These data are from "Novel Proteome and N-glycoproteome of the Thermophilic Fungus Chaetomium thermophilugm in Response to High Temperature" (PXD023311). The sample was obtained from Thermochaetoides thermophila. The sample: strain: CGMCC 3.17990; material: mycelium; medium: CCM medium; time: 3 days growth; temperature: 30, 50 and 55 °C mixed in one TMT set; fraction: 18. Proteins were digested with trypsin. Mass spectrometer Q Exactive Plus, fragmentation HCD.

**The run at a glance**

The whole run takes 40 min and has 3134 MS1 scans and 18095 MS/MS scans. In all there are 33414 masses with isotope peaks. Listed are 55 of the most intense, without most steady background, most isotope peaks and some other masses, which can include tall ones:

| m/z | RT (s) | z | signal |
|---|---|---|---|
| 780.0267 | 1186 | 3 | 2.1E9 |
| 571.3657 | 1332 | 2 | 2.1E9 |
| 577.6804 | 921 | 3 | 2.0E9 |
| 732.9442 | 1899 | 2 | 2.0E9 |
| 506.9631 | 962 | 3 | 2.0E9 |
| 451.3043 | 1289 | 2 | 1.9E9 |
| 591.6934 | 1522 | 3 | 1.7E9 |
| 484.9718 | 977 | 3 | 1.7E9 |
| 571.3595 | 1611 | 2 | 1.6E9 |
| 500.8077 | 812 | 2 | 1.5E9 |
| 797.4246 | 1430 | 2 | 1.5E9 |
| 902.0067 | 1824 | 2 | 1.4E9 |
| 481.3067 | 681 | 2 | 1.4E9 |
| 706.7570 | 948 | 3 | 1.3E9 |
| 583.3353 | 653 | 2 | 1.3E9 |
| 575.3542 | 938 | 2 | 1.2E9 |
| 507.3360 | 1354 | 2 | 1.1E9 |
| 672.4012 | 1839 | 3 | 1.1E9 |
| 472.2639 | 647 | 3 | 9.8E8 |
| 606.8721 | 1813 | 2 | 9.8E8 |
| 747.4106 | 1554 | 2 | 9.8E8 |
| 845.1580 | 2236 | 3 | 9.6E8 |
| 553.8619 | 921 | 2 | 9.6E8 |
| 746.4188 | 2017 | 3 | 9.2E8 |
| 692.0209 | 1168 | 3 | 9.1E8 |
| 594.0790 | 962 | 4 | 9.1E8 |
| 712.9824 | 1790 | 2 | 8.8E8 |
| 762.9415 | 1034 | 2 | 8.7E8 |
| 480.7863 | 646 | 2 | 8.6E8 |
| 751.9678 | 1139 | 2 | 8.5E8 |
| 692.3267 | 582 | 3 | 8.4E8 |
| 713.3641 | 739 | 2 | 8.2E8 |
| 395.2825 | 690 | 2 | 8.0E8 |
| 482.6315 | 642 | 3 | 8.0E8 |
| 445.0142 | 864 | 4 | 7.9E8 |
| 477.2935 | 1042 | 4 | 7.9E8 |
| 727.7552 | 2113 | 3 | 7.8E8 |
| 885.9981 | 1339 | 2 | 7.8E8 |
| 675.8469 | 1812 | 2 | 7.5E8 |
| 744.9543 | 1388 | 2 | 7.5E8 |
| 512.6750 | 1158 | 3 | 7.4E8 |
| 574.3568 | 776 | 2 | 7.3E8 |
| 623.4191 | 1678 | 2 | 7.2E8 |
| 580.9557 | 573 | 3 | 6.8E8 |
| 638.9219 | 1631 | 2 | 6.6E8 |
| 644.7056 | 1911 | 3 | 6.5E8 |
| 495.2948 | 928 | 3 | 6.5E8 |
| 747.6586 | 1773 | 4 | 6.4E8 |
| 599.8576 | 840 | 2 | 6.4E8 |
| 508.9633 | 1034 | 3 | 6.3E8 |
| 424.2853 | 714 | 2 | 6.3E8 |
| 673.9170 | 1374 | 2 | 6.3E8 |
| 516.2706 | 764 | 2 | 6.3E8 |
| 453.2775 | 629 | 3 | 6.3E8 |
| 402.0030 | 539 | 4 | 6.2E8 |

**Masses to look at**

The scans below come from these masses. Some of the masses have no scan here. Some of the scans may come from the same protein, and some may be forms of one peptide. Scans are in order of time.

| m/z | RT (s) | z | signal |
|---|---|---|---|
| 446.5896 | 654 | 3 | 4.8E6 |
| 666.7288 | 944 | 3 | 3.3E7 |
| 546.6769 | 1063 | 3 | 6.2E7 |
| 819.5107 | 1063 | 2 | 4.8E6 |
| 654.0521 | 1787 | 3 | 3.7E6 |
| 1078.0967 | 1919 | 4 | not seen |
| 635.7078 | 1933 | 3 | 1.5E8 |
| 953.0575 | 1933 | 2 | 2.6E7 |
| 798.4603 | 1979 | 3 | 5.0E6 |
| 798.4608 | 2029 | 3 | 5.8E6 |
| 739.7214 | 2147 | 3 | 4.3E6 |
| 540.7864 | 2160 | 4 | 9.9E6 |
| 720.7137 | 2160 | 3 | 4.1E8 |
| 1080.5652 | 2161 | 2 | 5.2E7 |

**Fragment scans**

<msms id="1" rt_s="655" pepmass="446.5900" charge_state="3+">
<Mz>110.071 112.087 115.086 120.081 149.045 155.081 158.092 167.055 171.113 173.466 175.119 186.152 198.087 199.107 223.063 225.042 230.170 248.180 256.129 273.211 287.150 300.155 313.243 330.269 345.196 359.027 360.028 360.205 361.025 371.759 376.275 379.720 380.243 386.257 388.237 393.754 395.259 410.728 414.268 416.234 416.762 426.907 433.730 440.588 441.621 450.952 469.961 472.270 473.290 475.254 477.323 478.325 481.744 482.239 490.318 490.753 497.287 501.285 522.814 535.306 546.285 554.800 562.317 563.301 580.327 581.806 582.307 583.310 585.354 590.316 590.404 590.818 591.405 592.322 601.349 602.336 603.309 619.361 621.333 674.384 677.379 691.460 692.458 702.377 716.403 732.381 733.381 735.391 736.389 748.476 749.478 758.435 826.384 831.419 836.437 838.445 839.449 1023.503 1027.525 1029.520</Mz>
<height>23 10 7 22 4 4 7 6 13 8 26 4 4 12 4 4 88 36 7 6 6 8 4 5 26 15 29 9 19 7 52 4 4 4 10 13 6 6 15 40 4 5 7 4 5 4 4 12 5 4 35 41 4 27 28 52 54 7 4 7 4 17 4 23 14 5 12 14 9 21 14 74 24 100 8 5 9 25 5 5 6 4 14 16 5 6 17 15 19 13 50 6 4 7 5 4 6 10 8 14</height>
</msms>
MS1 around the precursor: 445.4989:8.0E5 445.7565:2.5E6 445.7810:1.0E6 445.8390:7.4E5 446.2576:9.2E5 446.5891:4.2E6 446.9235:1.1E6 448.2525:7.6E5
Candidate peptides:
1. [+229.1629]-DAFRENK[+229.1629], 99%
From: Complex 1 LYR protein domain-containing protein (CTHT_0012290, G0S144, Chaetomium thermophilum)
Ion assignments:
m/z 376.275: y1 +K[+229.1629]
m/z 490.318: y2 +N
m/z 619.361: y3 +E
m/z 388.237: y4 2+ +R
m/z 497.287: y6 2+ +AF
m/z 345.196: b1 +[+229.1629]-D
m/z 416.234: b2 +A
m/z 563.301: b3 +F
m/z 360.205: b4 2+ +R
m/z 481.744: b6 2+ +EN
m/z 473.290: y2-NH3
m/z 601.349: y3-H2O
m/z 602.336: y3-NH3
m/z 758.435: y4-NH3
m/z 379.720: y4-NH3 2+
m/z 702.377: b4-NH3
m/z 831.419: b5-NH3
m/z 535.306: a3
m/z 440.588: parent-H2O 3+
m/z 112.087: imm R-NH3
m/z 120.081: imm F
m/z 230.170: whole tag

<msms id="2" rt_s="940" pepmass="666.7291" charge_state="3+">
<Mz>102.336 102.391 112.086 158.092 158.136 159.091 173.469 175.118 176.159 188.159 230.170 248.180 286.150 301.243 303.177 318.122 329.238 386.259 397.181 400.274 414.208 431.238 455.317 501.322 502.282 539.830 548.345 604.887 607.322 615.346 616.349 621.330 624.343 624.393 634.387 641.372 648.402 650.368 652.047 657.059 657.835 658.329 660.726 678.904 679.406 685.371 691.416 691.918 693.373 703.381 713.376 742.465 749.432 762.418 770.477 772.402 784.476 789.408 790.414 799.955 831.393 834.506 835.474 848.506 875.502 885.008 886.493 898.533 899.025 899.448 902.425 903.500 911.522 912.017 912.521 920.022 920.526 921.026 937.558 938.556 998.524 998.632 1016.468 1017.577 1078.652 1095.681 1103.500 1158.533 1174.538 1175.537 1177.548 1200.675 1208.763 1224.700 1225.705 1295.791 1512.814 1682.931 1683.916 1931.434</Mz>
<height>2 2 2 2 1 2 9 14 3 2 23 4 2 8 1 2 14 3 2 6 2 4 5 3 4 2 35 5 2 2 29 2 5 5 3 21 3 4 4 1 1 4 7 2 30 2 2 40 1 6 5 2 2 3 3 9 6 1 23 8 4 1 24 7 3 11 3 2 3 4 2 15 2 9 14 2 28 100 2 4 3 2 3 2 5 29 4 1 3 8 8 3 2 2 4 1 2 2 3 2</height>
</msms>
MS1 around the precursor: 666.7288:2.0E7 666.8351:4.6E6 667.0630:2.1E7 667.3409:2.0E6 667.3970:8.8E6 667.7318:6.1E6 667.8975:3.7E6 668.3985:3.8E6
Candidate peptides:
1. [+229.1629]-VATDSSLPK[+229.1629]PIQQR, 99%
From: MAPEG family protein (CTHT_0027220, G0S6X6, Chaetomium thermophilum)
Ion assignments:
m/z 175.118: y1 +R
m/z 303.177: y2 +Q
m/z 431.238: y3 +Q
m/z 641.372: y5 +PI
m/z 998.632: y6 +K[+229.1629]
m/z 1095.681: y7 +P
m/z 548.345: y7 2+
m/z 1208.763: y8 +L
m/z 604.887: y8 2+
m/z 1295.791: y9 +S
m/z 648.402: y9 2+
m/z 691.918: y10 2+ +S
m/z 749.432: y11 2+ +D
m/z 799.955: y12 2+ +T
m/z 835.474: y13 2+ +A
m/z 329.238: b1 +[+229.1629]-V
m/z 400.274: b2 +A
m/z 501.322: b3 +T
m/z 616.349: b4 +D
m/z 703.381: b5 +S
m/z 790.414: b6 +S
m/z 903.500: b7 +L
m/z 679.406: b9 2+ +PK[+229.1629]
m/z 784.476: b11 2+ +PI
m/z 848.506: b12 2+ +Q
m/z 158.092: y1-NH3
m/z 286.150: y2-NH3
m/z 414.208: y3-NH3
m/z 624.343: y5-NH3
m/z 1078.652: y7-NH3
m/z 539.830: y7-NH3 2+
m/z 685.371: b5-H2O
m/z 772.402: b6-H2O
m/z 301.243: a1
m/z 762.418: a6
m/z 875.502: a7
m/z 660.726: parent-H2O 3+
m/z 455.317: int. PK[+229.1629]
m/z 112.086: imm R-NH3
m/z 230.170: whole tag

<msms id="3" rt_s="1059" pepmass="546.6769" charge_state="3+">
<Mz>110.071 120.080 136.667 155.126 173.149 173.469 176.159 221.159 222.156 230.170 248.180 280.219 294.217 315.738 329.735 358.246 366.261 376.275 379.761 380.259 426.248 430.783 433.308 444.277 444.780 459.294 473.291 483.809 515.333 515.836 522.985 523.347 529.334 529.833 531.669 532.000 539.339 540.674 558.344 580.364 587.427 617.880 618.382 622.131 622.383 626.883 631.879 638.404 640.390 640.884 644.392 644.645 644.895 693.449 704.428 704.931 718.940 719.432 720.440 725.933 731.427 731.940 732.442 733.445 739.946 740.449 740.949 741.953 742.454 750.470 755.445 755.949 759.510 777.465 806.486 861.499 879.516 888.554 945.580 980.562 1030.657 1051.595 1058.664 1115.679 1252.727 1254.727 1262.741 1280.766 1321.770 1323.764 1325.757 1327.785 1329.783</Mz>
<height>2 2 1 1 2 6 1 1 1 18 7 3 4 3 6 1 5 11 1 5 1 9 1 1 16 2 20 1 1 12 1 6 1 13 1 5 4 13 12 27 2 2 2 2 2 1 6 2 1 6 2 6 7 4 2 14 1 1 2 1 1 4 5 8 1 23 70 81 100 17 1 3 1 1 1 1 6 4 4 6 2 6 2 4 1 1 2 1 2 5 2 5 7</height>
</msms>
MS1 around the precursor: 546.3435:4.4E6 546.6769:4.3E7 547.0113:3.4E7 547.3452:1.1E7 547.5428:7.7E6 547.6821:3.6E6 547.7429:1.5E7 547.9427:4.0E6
Candidate peptides:
1. [+229.1629]-K[+229.1629]ATEGLGFK[+229.1629], 99%
From: NADH-cytochrome b5 reductase (CTHT_0022690, G0S4G1, Chaetomium thermophilum)
Ion assignments:
m/z 376.275: y1 +K[+229.1629]
m/z 523.347: y2 +F
m/z 580.364: y3 +G
m/z 693.449: y4 +L
m/z 750.470: y5 +G
m/z 879.516: y6 +E
m/z 980.562: y7 +T
m/z 1051.595: y8 +A
m/z 587.427: b1 +[+229.1629]-K[+229.1629]
m/z 294.217: b1 2+
m/z 329.735: b2 2+ +A
m/z 759.510: b3 +T
m/z 380.259: b3 2+
m/z 888.554: b4 +E
m/z 444.780: b4 2+
m/z 945.580: b5 +G
m/z 473.291: b5 2+
m/z 1058.664: b6 +L
m/z 529.833: b6 2+
m/z 1115.679: b7 +G
m/z 558.344: b7 2+
m/z 1262.741: b8 +F
m/z 631.879: b8 2+
m/z 733.445: y5-NH3
m/z 861.499: y6-H2O
m/z 1030.657: a6
m/z 540.674: parent-H2O 3+
m/z 120.080: imm F
m/z 230.170: whole tag

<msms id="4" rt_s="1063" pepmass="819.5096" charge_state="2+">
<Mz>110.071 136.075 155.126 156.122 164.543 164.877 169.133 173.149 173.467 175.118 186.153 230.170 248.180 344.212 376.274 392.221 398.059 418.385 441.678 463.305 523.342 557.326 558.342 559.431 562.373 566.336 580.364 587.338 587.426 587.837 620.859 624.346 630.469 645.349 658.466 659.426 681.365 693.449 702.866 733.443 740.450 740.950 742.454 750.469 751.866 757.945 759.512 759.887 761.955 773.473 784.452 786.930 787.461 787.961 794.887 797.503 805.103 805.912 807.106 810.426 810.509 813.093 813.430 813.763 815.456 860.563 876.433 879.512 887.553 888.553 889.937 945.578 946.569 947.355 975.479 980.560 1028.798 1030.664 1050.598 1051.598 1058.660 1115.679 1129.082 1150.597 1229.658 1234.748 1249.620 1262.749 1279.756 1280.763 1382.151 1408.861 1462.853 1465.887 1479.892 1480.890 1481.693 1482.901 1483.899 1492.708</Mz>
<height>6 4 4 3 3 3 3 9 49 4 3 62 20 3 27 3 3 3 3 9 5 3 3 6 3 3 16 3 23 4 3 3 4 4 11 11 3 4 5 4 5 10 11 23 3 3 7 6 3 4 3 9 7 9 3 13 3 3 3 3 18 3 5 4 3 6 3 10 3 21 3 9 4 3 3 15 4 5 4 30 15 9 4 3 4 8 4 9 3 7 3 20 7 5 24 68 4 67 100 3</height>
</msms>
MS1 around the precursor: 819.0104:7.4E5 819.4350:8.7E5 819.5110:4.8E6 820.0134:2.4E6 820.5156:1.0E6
The same neutral mass as scan 3, in a different charge state and at about the same time. The peaks in common include that scan's y1, y2, y3, y4, y5, y6, y7 and y8.
Candidate peptides:
1. [+229.1629]-K[+229.1629]ATEGLGFK[+229.1629], 99%
From: NADH-cytochrome b5 reductase (CTHT_0022690, G0S4G1, Chaetomium thermophilum)
Ion assignments:
m/z 376.274: y1 +K[+229.1629]
m/z 523.342: y2 +F
m/z 580.364: y3 +G
m/z 693.449: y4 +L
m/z 750.469: y5 +G
m/z 879.512: y6 +E
m/z 980.560: y7 +T
m/z 1051.598: y8 +A
m/z 587.426: b1 +[+229.1629]-K[+229.1629]
m/z 658.466: b2 +A
m/z 759.512: b3 +T
m/z 888.553: b4 +E
m/z 945.578: b5 +G
m/z 1058.660: b6 +L
m/z 1115.679: b7 +G
m/z 558.342: b7 2+
m/z 1262.749: b8 +F
m/z 733.443: y5-NH3
m/z 559.431: a1
m/z 630.469: a2
m/z 860.563: a4
m/z 1030.664: a6
m/z 1234.748: a8
m/z 810.509: parent-H2O 2+
m/z 230.170: whole tag

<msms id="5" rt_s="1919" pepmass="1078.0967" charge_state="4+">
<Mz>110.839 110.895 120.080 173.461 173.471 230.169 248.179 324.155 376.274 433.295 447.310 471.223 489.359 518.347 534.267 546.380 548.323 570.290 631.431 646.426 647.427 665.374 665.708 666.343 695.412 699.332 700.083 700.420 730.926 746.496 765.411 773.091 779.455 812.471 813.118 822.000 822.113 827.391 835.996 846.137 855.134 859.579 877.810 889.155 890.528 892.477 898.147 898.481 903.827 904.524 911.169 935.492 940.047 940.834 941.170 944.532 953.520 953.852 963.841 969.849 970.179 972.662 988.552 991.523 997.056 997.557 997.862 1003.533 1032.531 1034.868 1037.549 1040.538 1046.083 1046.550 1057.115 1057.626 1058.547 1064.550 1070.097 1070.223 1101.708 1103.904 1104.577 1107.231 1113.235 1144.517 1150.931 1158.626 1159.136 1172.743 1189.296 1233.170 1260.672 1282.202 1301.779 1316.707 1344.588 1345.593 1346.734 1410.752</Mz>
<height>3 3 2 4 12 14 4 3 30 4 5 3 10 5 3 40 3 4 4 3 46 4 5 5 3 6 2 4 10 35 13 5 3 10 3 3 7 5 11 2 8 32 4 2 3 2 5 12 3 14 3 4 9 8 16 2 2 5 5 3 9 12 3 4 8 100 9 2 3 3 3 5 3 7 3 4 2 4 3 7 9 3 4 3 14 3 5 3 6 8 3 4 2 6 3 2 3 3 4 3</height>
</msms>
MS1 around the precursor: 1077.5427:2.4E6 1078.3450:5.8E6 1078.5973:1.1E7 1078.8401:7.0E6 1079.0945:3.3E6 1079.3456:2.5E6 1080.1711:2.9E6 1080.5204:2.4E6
Candidate peptides:
1. [+229.1629]-GPIVTD[+57.0215]K[+229.1629]YAPIHADPPEFVEQSTEAEILVTGIK[+229.1629], 45%
From: ATP synthase subunit beta (CTHT_0006240, G0RYC9, Chaetomium thermophilum), if the peptide is right
Ion assignments:
m/z 376.274: y1 +K[+229.1629]
m/z 489.359: y2 +I
m/z 546.380: y3 +G
m/z 647.427: y4 +T
m/z 746.496: y5 +V
m/z 859.579: y6 +L
m/z 972.662: y7 +I
m/z 1101.708: y8 +E
m/z 1172.743: y9 +A
m/z 1301.779: y10 +E
m/z 997.056: y16 2+
m/z 1158.626: y19 2+ +PPE
m/z 695.412: b8 2+
m/z 730.926: b9 2+ +A
m/z 779.455: b10 2+ +P
m/z 835.996: b11 2+ +I
m/z 904.524: b12 2+ +H
m/z 940.047: b13 2+ +A
m/z 997.557: b14 2+ +D
m/z 665.374: b14 3+
m/z 1046.083: b15 2+ +P
m/z 1159.136: b17 2+ +PE
m/z 773.091: b17 3+
m/z 822.113: b18 3+ +F
m/z 1282.202: b19 2+ +V
m/z 855.134: b19 3+
m/z 1346.734: b20 2+ +E
m/z 898.147: b20 3+
m/z 1410.752: b21 2+ +Q
m/z 940.834: b21 3+
m/z 969.849: b22 3+ +S
m/z 1003.533: b23 3+ +T
m/z 1046.550: b24 3+ +E
m/z 1070.223: b25 3+ +A
m/z 1113.235: b26 3+ +E
m/z 1150.931: b27 3+ +I
m/z 988.552: b14-H2O 2+
m/z 324.155: int. PPE
m/z 471.223: int. PPEF
m/z 534.267: int. PIHAD
m/z 570.290: int. PPEFV
m/z 699.332: int. PPEFVE
m/z 120.080: imm F
m/z 230.169: whole tag
m/z 665.708: b14 3+ isotope
m/z 898.481: b20 3+ isotope
m/z 941.170: b21 3+ isotope
m/z 970.179: b22 3+ isotope

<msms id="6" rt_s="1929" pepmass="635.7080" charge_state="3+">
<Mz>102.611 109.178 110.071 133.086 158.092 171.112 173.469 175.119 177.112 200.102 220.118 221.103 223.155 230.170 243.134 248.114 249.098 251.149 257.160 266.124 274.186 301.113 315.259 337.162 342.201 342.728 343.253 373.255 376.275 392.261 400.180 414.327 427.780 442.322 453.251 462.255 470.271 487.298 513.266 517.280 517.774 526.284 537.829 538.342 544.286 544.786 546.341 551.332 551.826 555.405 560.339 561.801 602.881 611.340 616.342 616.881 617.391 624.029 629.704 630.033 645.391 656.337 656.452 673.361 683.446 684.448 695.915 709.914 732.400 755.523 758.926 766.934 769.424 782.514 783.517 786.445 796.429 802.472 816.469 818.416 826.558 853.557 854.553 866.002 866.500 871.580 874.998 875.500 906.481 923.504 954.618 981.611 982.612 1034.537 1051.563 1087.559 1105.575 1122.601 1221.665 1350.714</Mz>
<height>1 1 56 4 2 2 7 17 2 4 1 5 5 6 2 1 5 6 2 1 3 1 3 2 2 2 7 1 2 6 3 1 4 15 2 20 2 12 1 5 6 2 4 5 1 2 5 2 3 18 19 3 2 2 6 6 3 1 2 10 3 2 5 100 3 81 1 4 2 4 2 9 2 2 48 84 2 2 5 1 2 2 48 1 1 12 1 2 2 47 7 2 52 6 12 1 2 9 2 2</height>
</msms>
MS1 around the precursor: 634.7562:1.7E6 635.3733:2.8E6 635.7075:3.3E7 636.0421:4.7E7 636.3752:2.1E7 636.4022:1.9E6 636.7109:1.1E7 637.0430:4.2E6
Candidate peptides:
1. [+229.1629]-LVLEVAQHLGENVVR, 99%
From: ATP synthase subunit beta (CTHT_0006240, G0RYC9, Chaetomium thermophilum)
Ion assignments:
m/z 175.119: y1 +R
m/z 274.186: y2 +V
m/z 373.255: y3 +V
m/z 487.298: y4 +N
m/z 616.342: y5 +E
m/z 673.361: y6 +G
m/z 786.445: y7 +L
m/z 923.504: y8 +H
m/z 462.255: y8 2+
m/z 1051.563: y9 +Q
m/z 526.284: y9 2+
m/z 1122.601: y10 +A
m/z 561.801: y10 2+
m/z 1221.665: y11 +V
m/z 611.340: y11 2+
m/z 1350.714: y12 +E
m/z 732.400: y13 2+ +L
m/z 343.253: b1 +[+229.1629]-L
m/z 442.322: b2 +V
m/z 555.405: b3 +L
m/z 684.448: b4 +E
m/z 783.517: b5 +V
m/z 854.553: b6 +A
m/z 982.612: b7 +Q
m/z 560.339: b8 2+ +H
m/z 616.881: b9 2+ +L
m/z 645.391: b10 2+ +G
m/z 709.914: b11 2+ +E
m/z 766.934: b12 2+ +N
m/z 816.469: b13 2+ +V
m/z 866.002: b14 2+ +V
m/z 158.092: y1-NH3
m/z 257.160: y2-NH3
m/z 470.271: y4-NH3
m/z 656.337: y6-NH3
m/z 769.424: y7-NH3
m/z 906.481: y8-NH3
m/z 453.251: y8-H2O 2+
m/z 1034.537: y9-NH3
m/z 517.280: y9-H2O 2+
m/z 517.774: y9-NH3 2+
m/z 1105.575: y10-NH3
m/z 551.332: b8-H2O 2+
m/z 551.826: b8-NH3 2+
m/z 315.259: a1
m/z 414.327: a2
m/z 656.452: a4
m/z 755.523: a5
m/z 826.558: a6
m/z 954.618: a7
m/z 629.704: parent-H2O 3+
m/z 630.033: parent-NH3 3+
m/z 171.112: int. VA
m/z 200.102: int. AQ
m/z 223.155: int. HL-CO
m/z 243.134: int. LE
m/z 251.149: int. HL
m/z 266.124: int. QH
m/z 301.113: int. GEN
m/z 337.162: int. AQH
m/z 342.201: int. VLE
m/z 400.180: int. GENV
m/z 110.071: imm H
m/z 230.170: whole tag
m/z 866.500: b14 2+ isotope

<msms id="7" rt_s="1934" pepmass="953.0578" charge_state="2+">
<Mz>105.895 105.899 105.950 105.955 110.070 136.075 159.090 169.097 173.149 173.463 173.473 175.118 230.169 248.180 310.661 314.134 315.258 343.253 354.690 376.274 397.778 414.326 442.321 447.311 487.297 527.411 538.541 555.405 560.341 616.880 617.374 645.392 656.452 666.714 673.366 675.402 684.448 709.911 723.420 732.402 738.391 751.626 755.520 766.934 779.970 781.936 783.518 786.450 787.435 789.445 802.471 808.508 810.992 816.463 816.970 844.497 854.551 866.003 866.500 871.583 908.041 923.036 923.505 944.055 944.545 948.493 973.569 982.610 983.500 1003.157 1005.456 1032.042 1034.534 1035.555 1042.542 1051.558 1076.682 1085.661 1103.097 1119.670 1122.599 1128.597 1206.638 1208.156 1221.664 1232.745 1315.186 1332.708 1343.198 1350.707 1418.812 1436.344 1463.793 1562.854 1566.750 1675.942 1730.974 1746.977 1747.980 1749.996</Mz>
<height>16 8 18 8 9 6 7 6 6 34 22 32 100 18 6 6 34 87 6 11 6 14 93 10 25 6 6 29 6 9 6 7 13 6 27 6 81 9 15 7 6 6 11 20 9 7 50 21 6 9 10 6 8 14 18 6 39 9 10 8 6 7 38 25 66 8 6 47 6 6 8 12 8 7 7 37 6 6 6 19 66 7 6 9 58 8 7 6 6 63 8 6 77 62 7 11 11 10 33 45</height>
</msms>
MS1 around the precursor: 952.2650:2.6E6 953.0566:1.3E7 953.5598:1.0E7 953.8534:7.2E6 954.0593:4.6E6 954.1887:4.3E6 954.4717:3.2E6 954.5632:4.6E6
Same neutral mass as scan 6, at another charge and at about the same time. The peaks in common include that scan's y6, y7, y8, y9, y10, y11, y12 and y13 2+.
Candidate peptides:
1. [+229.1629]-LVLEVAQHLGENVVR, 99%
From: ATP synthase subunit beta (CTHT_0006240, G0RYC9, Chaetomium thermophilum)
Ion assignments:
m/z 175.118: y1 +R
m/z 487.297: y4 +NVV
m/z 673.366: y6 +GE
m/z 786.450: y7 +L
m/z 923.505: y8 +H
m/z 1051.558: y9 +Q
m/z 1122.599: y10 +A
m/z 1221.664: y11 +V
m/z 1350.707: y12 +E
m/z 1463.793: y13 +L
m/z 732.402: y13 2+
m/z 1562.854: y14 +V
m/z 781.936: y14 2+
m/z 343.253: b1 +[+229.1629]-L
m/z 442.321: b2 +V
m/z 555.405: b3 +L
m/z 684.448: b4 +E
m/z 783.518: b5 +V
m/z 854.551: b6 +A
m/z 982.610: b7 +Q
m/z 1119.670: b8 +H
m/z 560.341: b8 2+
m/z 1232.745: b9 +L
m/z 616.880: b9 2+
m/z 645.392: b10 2+ +G
m/z 1418.812: b11 +E
m/z 709.911: b11 2+
m/z 766.934: b12 2+ +N
m/z 816.463: b13 2+ +V
m/z 866.003: b14 2+ +V
m/z 1034.534: y9-NH3
m/z 1332.708: y12-H2O
m/z 315.258: a1
m/z 414.326: a2
m/z 527.411: a3
m/z 656.452: a4
m/z 755.520: a5
m/z 944.055: parent-H2O 2+
m/z 944.545: parent-NH3 2+
m/z 110.070: imm H
m/z 230.169: whole tag
m/z 816.970: b13 2+ isotope
m/z 866.500: b14 2+ isotope

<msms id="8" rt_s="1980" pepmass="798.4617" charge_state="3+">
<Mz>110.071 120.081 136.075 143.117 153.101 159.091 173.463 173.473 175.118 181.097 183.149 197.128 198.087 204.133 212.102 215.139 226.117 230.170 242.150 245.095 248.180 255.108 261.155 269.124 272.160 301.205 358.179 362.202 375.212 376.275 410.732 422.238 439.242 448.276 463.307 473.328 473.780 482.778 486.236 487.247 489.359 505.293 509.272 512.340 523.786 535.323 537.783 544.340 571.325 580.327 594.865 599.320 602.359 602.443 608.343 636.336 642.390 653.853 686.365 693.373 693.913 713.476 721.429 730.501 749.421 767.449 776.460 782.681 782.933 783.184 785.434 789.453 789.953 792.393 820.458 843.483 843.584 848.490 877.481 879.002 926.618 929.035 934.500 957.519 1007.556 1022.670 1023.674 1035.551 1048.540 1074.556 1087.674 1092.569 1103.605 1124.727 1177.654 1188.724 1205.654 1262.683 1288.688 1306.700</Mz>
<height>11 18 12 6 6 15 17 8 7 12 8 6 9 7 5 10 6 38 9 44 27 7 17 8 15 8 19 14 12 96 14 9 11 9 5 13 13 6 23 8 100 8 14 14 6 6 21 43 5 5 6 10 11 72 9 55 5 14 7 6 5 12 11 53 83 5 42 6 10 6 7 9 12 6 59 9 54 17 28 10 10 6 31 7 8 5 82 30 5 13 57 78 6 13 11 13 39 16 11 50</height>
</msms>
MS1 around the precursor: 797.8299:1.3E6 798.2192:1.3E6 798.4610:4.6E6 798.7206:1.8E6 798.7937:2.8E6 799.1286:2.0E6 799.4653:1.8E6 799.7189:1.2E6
Candidate peptides:
1. [+229.1629]-AFGMIAGGTGITPM[+15.9949]LQIIK[+229.1629], 99%
From: NADH-cytochrome b5 reductase (CTHT_0022690, G0S4G1, Chaetomium thermophilum)
Ion assignments:
m/z 376.275: y1 +K[+229.1629]
m/z 489.359: y2 +I
m/z 602.443: y3 +I
m/z 730.501: y4 +Q
m/z 843.584: y5 +L
m/z 1087.674: y7 +PM[+15.9949]
m/z 544.340: y7 2+
m/z 1188.724: y8 +T
m/z 594.865: y8 2+
m/z 301.205: b1 +[+229.1629]-A
m/z 448.276: b2 +F
m/z 505.293: b3 +G
m/z 636.336: b4 +M
m/z 749.421: b5 +I
m/z 820.458: b6 +A
m/z 877.481: b7 +G
m/z 934.500: b8 +G
m/z 1035.551: b9 +T
m/z 1092.569: b10 +G
m/z 1205.654: b11 +I
m/z 1306.700: b12 +T
m/z 713.476: y4-NH3
m/z 926.618: y6-CH4SO
m/z 1023.674: y7-CH4SO
m/z 512.340: y7-CH4SO 2+
m/z 1124.727: y8-CH4SO
m/z 721.429: y11-H2O 2+
m/z 1074.556: b10-H2O
m/z 1288.688: b12-H2O
m/z 608.343: a4
m/z 1007.556: a9
m/z 1177.654: a11
m/z 197.128: int. IT-H2O
m/z 215.139: int. IT
m/z 242.150: int. LQ
m/z 245.095: int. PM[+15.9949]
m/z 272.160: int. TGI
m/z 358.179: int. PM[+15.9949]L
m/z 486.236: int. PM[+15.9949]LQ
m/z 599.320: int. PM[+15.9949]LQI
m/z 120.081: imm F
m/z 230.170: whole tag

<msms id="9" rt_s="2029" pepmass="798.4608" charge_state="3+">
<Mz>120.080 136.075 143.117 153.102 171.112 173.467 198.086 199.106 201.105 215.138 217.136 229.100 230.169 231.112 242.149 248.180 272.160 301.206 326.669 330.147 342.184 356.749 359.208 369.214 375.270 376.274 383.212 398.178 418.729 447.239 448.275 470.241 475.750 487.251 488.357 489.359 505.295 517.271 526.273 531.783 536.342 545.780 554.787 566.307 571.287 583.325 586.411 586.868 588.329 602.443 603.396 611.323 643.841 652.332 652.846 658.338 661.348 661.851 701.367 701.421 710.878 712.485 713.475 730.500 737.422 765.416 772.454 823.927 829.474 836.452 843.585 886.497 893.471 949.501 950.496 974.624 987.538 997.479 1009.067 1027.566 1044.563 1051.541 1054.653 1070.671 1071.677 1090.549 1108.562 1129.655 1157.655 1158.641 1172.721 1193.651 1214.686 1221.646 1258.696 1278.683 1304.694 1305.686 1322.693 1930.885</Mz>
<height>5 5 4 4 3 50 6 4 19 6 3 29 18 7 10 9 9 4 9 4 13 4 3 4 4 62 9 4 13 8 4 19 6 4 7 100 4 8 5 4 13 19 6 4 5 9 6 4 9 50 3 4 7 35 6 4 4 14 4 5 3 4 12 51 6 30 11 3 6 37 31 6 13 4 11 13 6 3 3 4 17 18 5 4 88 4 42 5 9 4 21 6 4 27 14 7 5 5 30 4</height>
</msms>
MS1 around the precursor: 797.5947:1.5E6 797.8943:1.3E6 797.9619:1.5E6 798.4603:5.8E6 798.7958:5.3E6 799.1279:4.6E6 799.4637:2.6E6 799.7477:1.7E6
The same precursor as scan 8. A modification may sit on another residue here, which would move the fragments between the two sites. Recurring here: scan 8's b1, b2, b3, y1, y2, y3, y4 and y5.
Candidate peptides:
1. [+229.1629]-AFGM[+15.9949]IAGGTGITPMLQIIK[+229.1629], 99%
From: NADH-cytochrome b5 reductase (CTHT_0022690, G0S4G1, Chaetomium thermophilum)
Ion assignments:
m/z 376.274: y1 +K[+229.1629]
m/z 489.359: y2 +I
m/z 602.443: y3 +I
m/z 730.500: y4 +Q
m/z 843.585: y5 +L
m/z 974.624: y6 +M
m/z 1071.677: y7 +P
m/z 536.342: y7 2+
m/z 1172.721: y8 +T
m/z 586.868: y8 2+
m/z 301.206: b1 +[+229.1629]-A
m/z 448.275: b2 +F
m/z 505.295: b3 +G
m/z 652.332: b4 +M[+15.9949]
m/z 765.416: b5 +I
m/z 836.452: b6 +A
m/z 893.471: b7 +G
m/z 950.496: b8 +G
m/z 1051.541: b9 +T
m/z 1108.562: b10 +G
m/z 1221.646: b11 +I
m/z 1322.693: b12 +T
m/z 712.485: y4-H2O
m/z 713.475: y4-NH3
m/z 1054.653: y7-NH3
m/z 588.329: b4-CH4SO
m/z 701.421: b5-CH4SO
m/z 772.454: b6-CH4SO
m/z 829.474: b7-CH4SO
m/z 886.497: b8-CH4SO
m/z 987.538: b9-CH4SO
m/z 1044.563: b10-CH4SO
m/z 1090.549: b10-H2O
m/z 1157.655: b11-CH4SO
m/z 1258.696: b12-CH4SO
m/z 1304.694: b12-H2O
m/z 737.422: a5
m/z 1193.651: a11
m/z 143.117: int. GI-CO
m/z 171.112: int. GI
m/z 199.106: int. TP
m/z 201.105: int. PM-CO
m/z 215.138: int. IT
m/z 229.100: int. PM
m/z 242.149: int. LQ
m/z 272.160: int. TGI
m/z 330.147: int. TPM
m/z 342.184: int. PML
m/z 369.214: int. GITP
m/z 470.241: int. PMLQ
m/z 583.325: int. PMLQI
m/z 120.080: imm F
m/z 230.169: whole tag
m/z 1305.686: b12-H2O isotope

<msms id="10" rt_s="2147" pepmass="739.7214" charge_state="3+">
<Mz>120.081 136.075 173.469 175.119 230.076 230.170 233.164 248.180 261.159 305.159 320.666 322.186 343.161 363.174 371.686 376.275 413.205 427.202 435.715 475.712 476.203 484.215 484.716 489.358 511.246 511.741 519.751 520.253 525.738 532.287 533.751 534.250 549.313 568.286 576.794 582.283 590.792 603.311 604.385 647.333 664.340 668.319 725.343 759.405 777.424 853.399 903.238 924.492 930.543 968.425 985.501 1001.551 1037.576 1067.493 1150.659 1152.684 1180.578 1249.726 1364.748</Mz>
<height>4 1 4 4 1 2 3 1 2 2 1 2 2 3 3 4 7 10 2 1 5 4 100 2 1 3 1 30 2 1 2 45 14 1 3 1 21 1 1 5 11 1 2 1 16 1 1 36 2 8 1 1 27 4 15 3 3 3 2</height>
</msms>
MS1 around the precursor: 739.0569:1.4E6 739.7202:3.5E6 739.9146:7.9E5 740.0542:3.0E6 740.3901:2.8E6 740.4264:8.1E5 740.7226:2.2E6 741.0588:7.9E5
Candidate peptides:
1. [+229.1629]-DH[+57.0215]EGQDVLLFIDNIFR, 50%
2. [+229.1629]-DHE[+57.0215]GQDVLLFIDNIFR, 15%
3. [+229.1629]-D[+57.0215]HEGQDVLLFIDNIFR, 10%
From: ATP synthase subunit beta (CTHT_0006240, G0RYC9, Chaetomium thermophilum), if the peptide is right
Ion assignments (best match):
m/z 175.119: y1 +R
m/z 322.186: y2 +F
m/z 549.313: y4 +NI
m/z 664.340: y5 +D
m/z 777.424: y6 +I
m/z 924.492: y7 +F
m/z 1037.576: y8 +L
m/z 1150.659: y9 +L
m/z 1249.726: y10 +V
m/z 1364.748: y11 +D
m/z 668.319: b3 +[+229.1629]-DH[+57.0215]E
m/z 725.343: b4 +G
m/z 363.174: b4 2+
m/z 853.399: b5 +Q
m/z 427.202: b5 2+
m/z 968.425: b6 +D
m/z 484.716: b6 2+
m/z 1067.493: b7 +V
m/z 534.250: b7 2+
m/z 1180.578: b8 +L
m/z 590.792: b8 2+
m/z 647.333: b9 2+ +L
m/z 305.159: y2-NH3
m/z 532.287: y4-NH3
m/z 475.712: b6-H2O 2+
m/z 476.203: b6-NH3 2+
m/z 525.738: b7-NH3 2+
m/z 582.283: b8-NH3 2+
m/z 230.076: int. DN
m/z 233.164: int. LF-CO
m/z 261.159: int. LF
m/z 343.161: int. QDV
m/z 120.081: imm F
m/z 230.170: whole tag

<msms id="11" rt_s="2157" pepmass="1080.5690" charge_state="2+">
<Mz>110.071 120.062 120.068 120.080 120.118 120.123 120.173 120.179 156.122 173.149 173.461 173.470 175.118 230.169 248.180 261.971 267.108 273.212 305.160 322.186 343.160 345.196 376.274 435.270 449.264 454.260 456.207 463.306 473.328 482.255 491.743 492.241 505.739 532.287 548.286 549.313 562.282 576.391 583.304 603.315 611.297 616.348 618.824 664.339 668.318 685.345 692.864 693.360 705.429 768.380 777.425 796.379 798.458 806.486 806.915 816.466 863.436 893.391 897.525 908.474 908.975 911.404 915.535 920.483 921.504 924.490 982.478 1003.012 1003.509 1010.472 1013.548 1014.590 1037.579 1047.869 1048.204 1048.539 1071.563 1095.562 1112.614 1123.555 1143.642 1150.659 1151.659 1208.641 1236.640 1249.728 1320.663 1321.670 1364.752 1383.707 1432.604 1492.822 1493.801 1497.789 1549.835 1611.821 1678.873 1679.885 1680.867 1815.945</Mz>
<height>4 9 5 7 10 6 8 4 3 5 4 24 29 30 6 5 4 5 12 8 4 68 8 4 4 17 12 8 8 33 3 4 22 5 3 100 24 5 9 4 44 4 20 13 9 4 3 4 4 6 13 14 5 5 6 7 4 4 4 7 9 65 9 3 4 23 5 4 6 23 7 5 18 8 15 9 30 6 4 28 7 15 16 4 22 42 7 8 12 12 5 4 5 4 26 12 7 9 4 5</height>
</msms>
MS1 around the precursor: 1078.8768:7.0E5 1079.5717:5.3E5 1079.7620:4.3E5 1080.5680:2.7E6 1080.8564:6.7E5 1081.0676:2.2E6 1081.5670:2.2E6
Candidate peptides:
1. [+229.1629]-DHEGQDVLLFIDNIFR, 99%
From: ATP synthase subunit beta (CTHT_0006240, G0RYC9, Chaetomium thermophilum)
Ion assignments:
m/z 175.118: y1 +R
m/z 322.186: y2 +F
m/z 435.270: y3 +I
m/z 549.313: y4 +N
m/z 664.339: y5 +D
m/z 777.425: y6 +I
m/z 924.490: y7 +F
m/z 1037.579: y8 +L
m/z 1150.659: y9 +L
m/z 1249.728: y10 +V
m/z 1364.752: y11 +D
m/z 1492.822: y12 +Q
m/z 1549.835: y13 +G
m/z 1678.873: y14 +E
m/z 1815.945: y15 +H
m/z 908.474: y15 2+
m/z 345.196: b1 +[+229.1629]-D
m/z 482.255: b2 +H
m/z 611.297: b3 +E
m/z 668.318: b4 +G
m/z 796.379: b5 +Q
m/z 911.404: b6 +D
m/z 1010.472: b7 +V
m/z 1123.555: b8 +L
m/z 562.282: b8 2+
m/z 1236.640: b9 +L
m/z 618.824: b9 2+
m/z 1383.707: b10 +F
m/z 1611.821: b12 +ID
m/z 863.436: b13 2+ +N
m/z 305.160: y2-NH3
m/z 532.287: y4-NH3
m/z 893.391: b6-H2O
m/z 454.260: a2
m/z 583.304: a3
m/z 768.380: a5
m/z 982.478: a7
m/z 1095.562: a8
m/z 1208.641: a9
m/z 1071.563: parent-H2O 2+
m/z 267.108: int. HE
m/z 343.160: int. QDV
m/z 110.071: imm H
m/z 120.080: imm F
m/z 230.169: whole tag
m/z 908.975: y15 2+ isotope
m/z 1151.659: y9 isotope
m/z 1679.885: y14 isotope

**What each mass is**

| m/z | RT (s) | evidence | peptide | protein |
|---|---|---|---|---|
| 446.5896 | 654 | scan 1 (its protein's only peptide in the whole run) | [+229.1629]-DAFRENK[+229.1629] | Complex 1 LYR protein domain-containing protein (G0S144) (rests on one peptide) |
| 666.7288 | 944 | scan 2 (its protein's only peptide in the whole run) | [+229.1629]-VATDSSLPK[+229.1629]PIQQR | MAPEG family protein (G0S6X6) (rests on one peptide) |
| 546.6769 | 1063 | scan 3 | [+229.1629]-K[+229.1629]ATEGLGFK[+229.1629] | NADH-cytochrome b5 reductase (G0S4G1) |
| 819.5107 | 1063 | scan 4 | [+229.1629]-K[+229.1629]ATEGLGFK[+229.1629] | NADH-cytochrome b5 reductase (G0S4G1) |
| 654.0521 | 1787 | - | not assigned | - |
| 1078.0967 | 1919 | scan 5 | [+229.1629]-GPIVTD[+57.0215]K[+229.1629]YAPIHADPPEFVEQSTEAEILVTGIK[+229.1629] (only a guess) | ATP synthase subunit beta (G0RYC9), if the peptide is right |
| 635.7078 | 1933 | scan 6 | [+229.1629]-LVLEVAQHLGENVVR | ATP synthase subunit beta (G0RYC9) |
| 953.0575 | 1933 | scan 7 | [+229.1629]-LVLEVAQHLGENVVR | ATP synthase subunit beta (G0RYC9) |
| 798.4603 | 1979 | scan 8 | [+229.1629]-AFGMIAGGTGITPM[+15.9949]LQIIK[+229.1629] | NADH-cytochrome b5 reductase (G0S4G1) |
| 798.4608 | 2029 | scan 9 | [+229.1629]-AFGM[+15.9949]IAGGTGITPMLQIIK[+229.1629] | NADH-cytochrome b5 reductase (G0S4G1) |
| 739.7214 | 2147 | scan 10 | [+229.1629]-DH[+57.0215]EGQDVLLFIDNIFR (only a guess) | ATP synthase subunit beta (G0RYC9), if the peptide is right |
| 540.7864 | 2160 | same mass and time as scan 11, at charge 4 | [+229.1629]-DHEGQDVLLFIDNIFR | ATP synthase subunit beta (G0RYC9) |
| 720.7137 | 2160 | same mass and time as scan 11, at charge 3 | [+229.1629]-DHEGQDVLLFIDNIFR | ATP synthase subunit beta (G0RYC9) |
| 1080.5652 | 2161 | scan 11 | [+229.1629]-DHEGQDVLLFIDNIFR | ATP synthase subunit beta (G0RYC9) |

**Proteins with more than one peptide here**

- Scans 3, 4, 8 and 9: 2 peptides of NADH-cytochrome b5 reductase (CTHT_0022690, G0S4G1, Chaetomium thermophilum). These scans cover residues 175-193 and 287-295 of its 310 residues.
- Scans 6, 7 and 11: 2 peptides of ATP synthase subunit beta (CTHT_0006240, G0RYC9, Chaetomium thermophilum). These scans cover residues 88-102 and 287-302 of its 524 residues. Scans 5 and 10 may belong here too.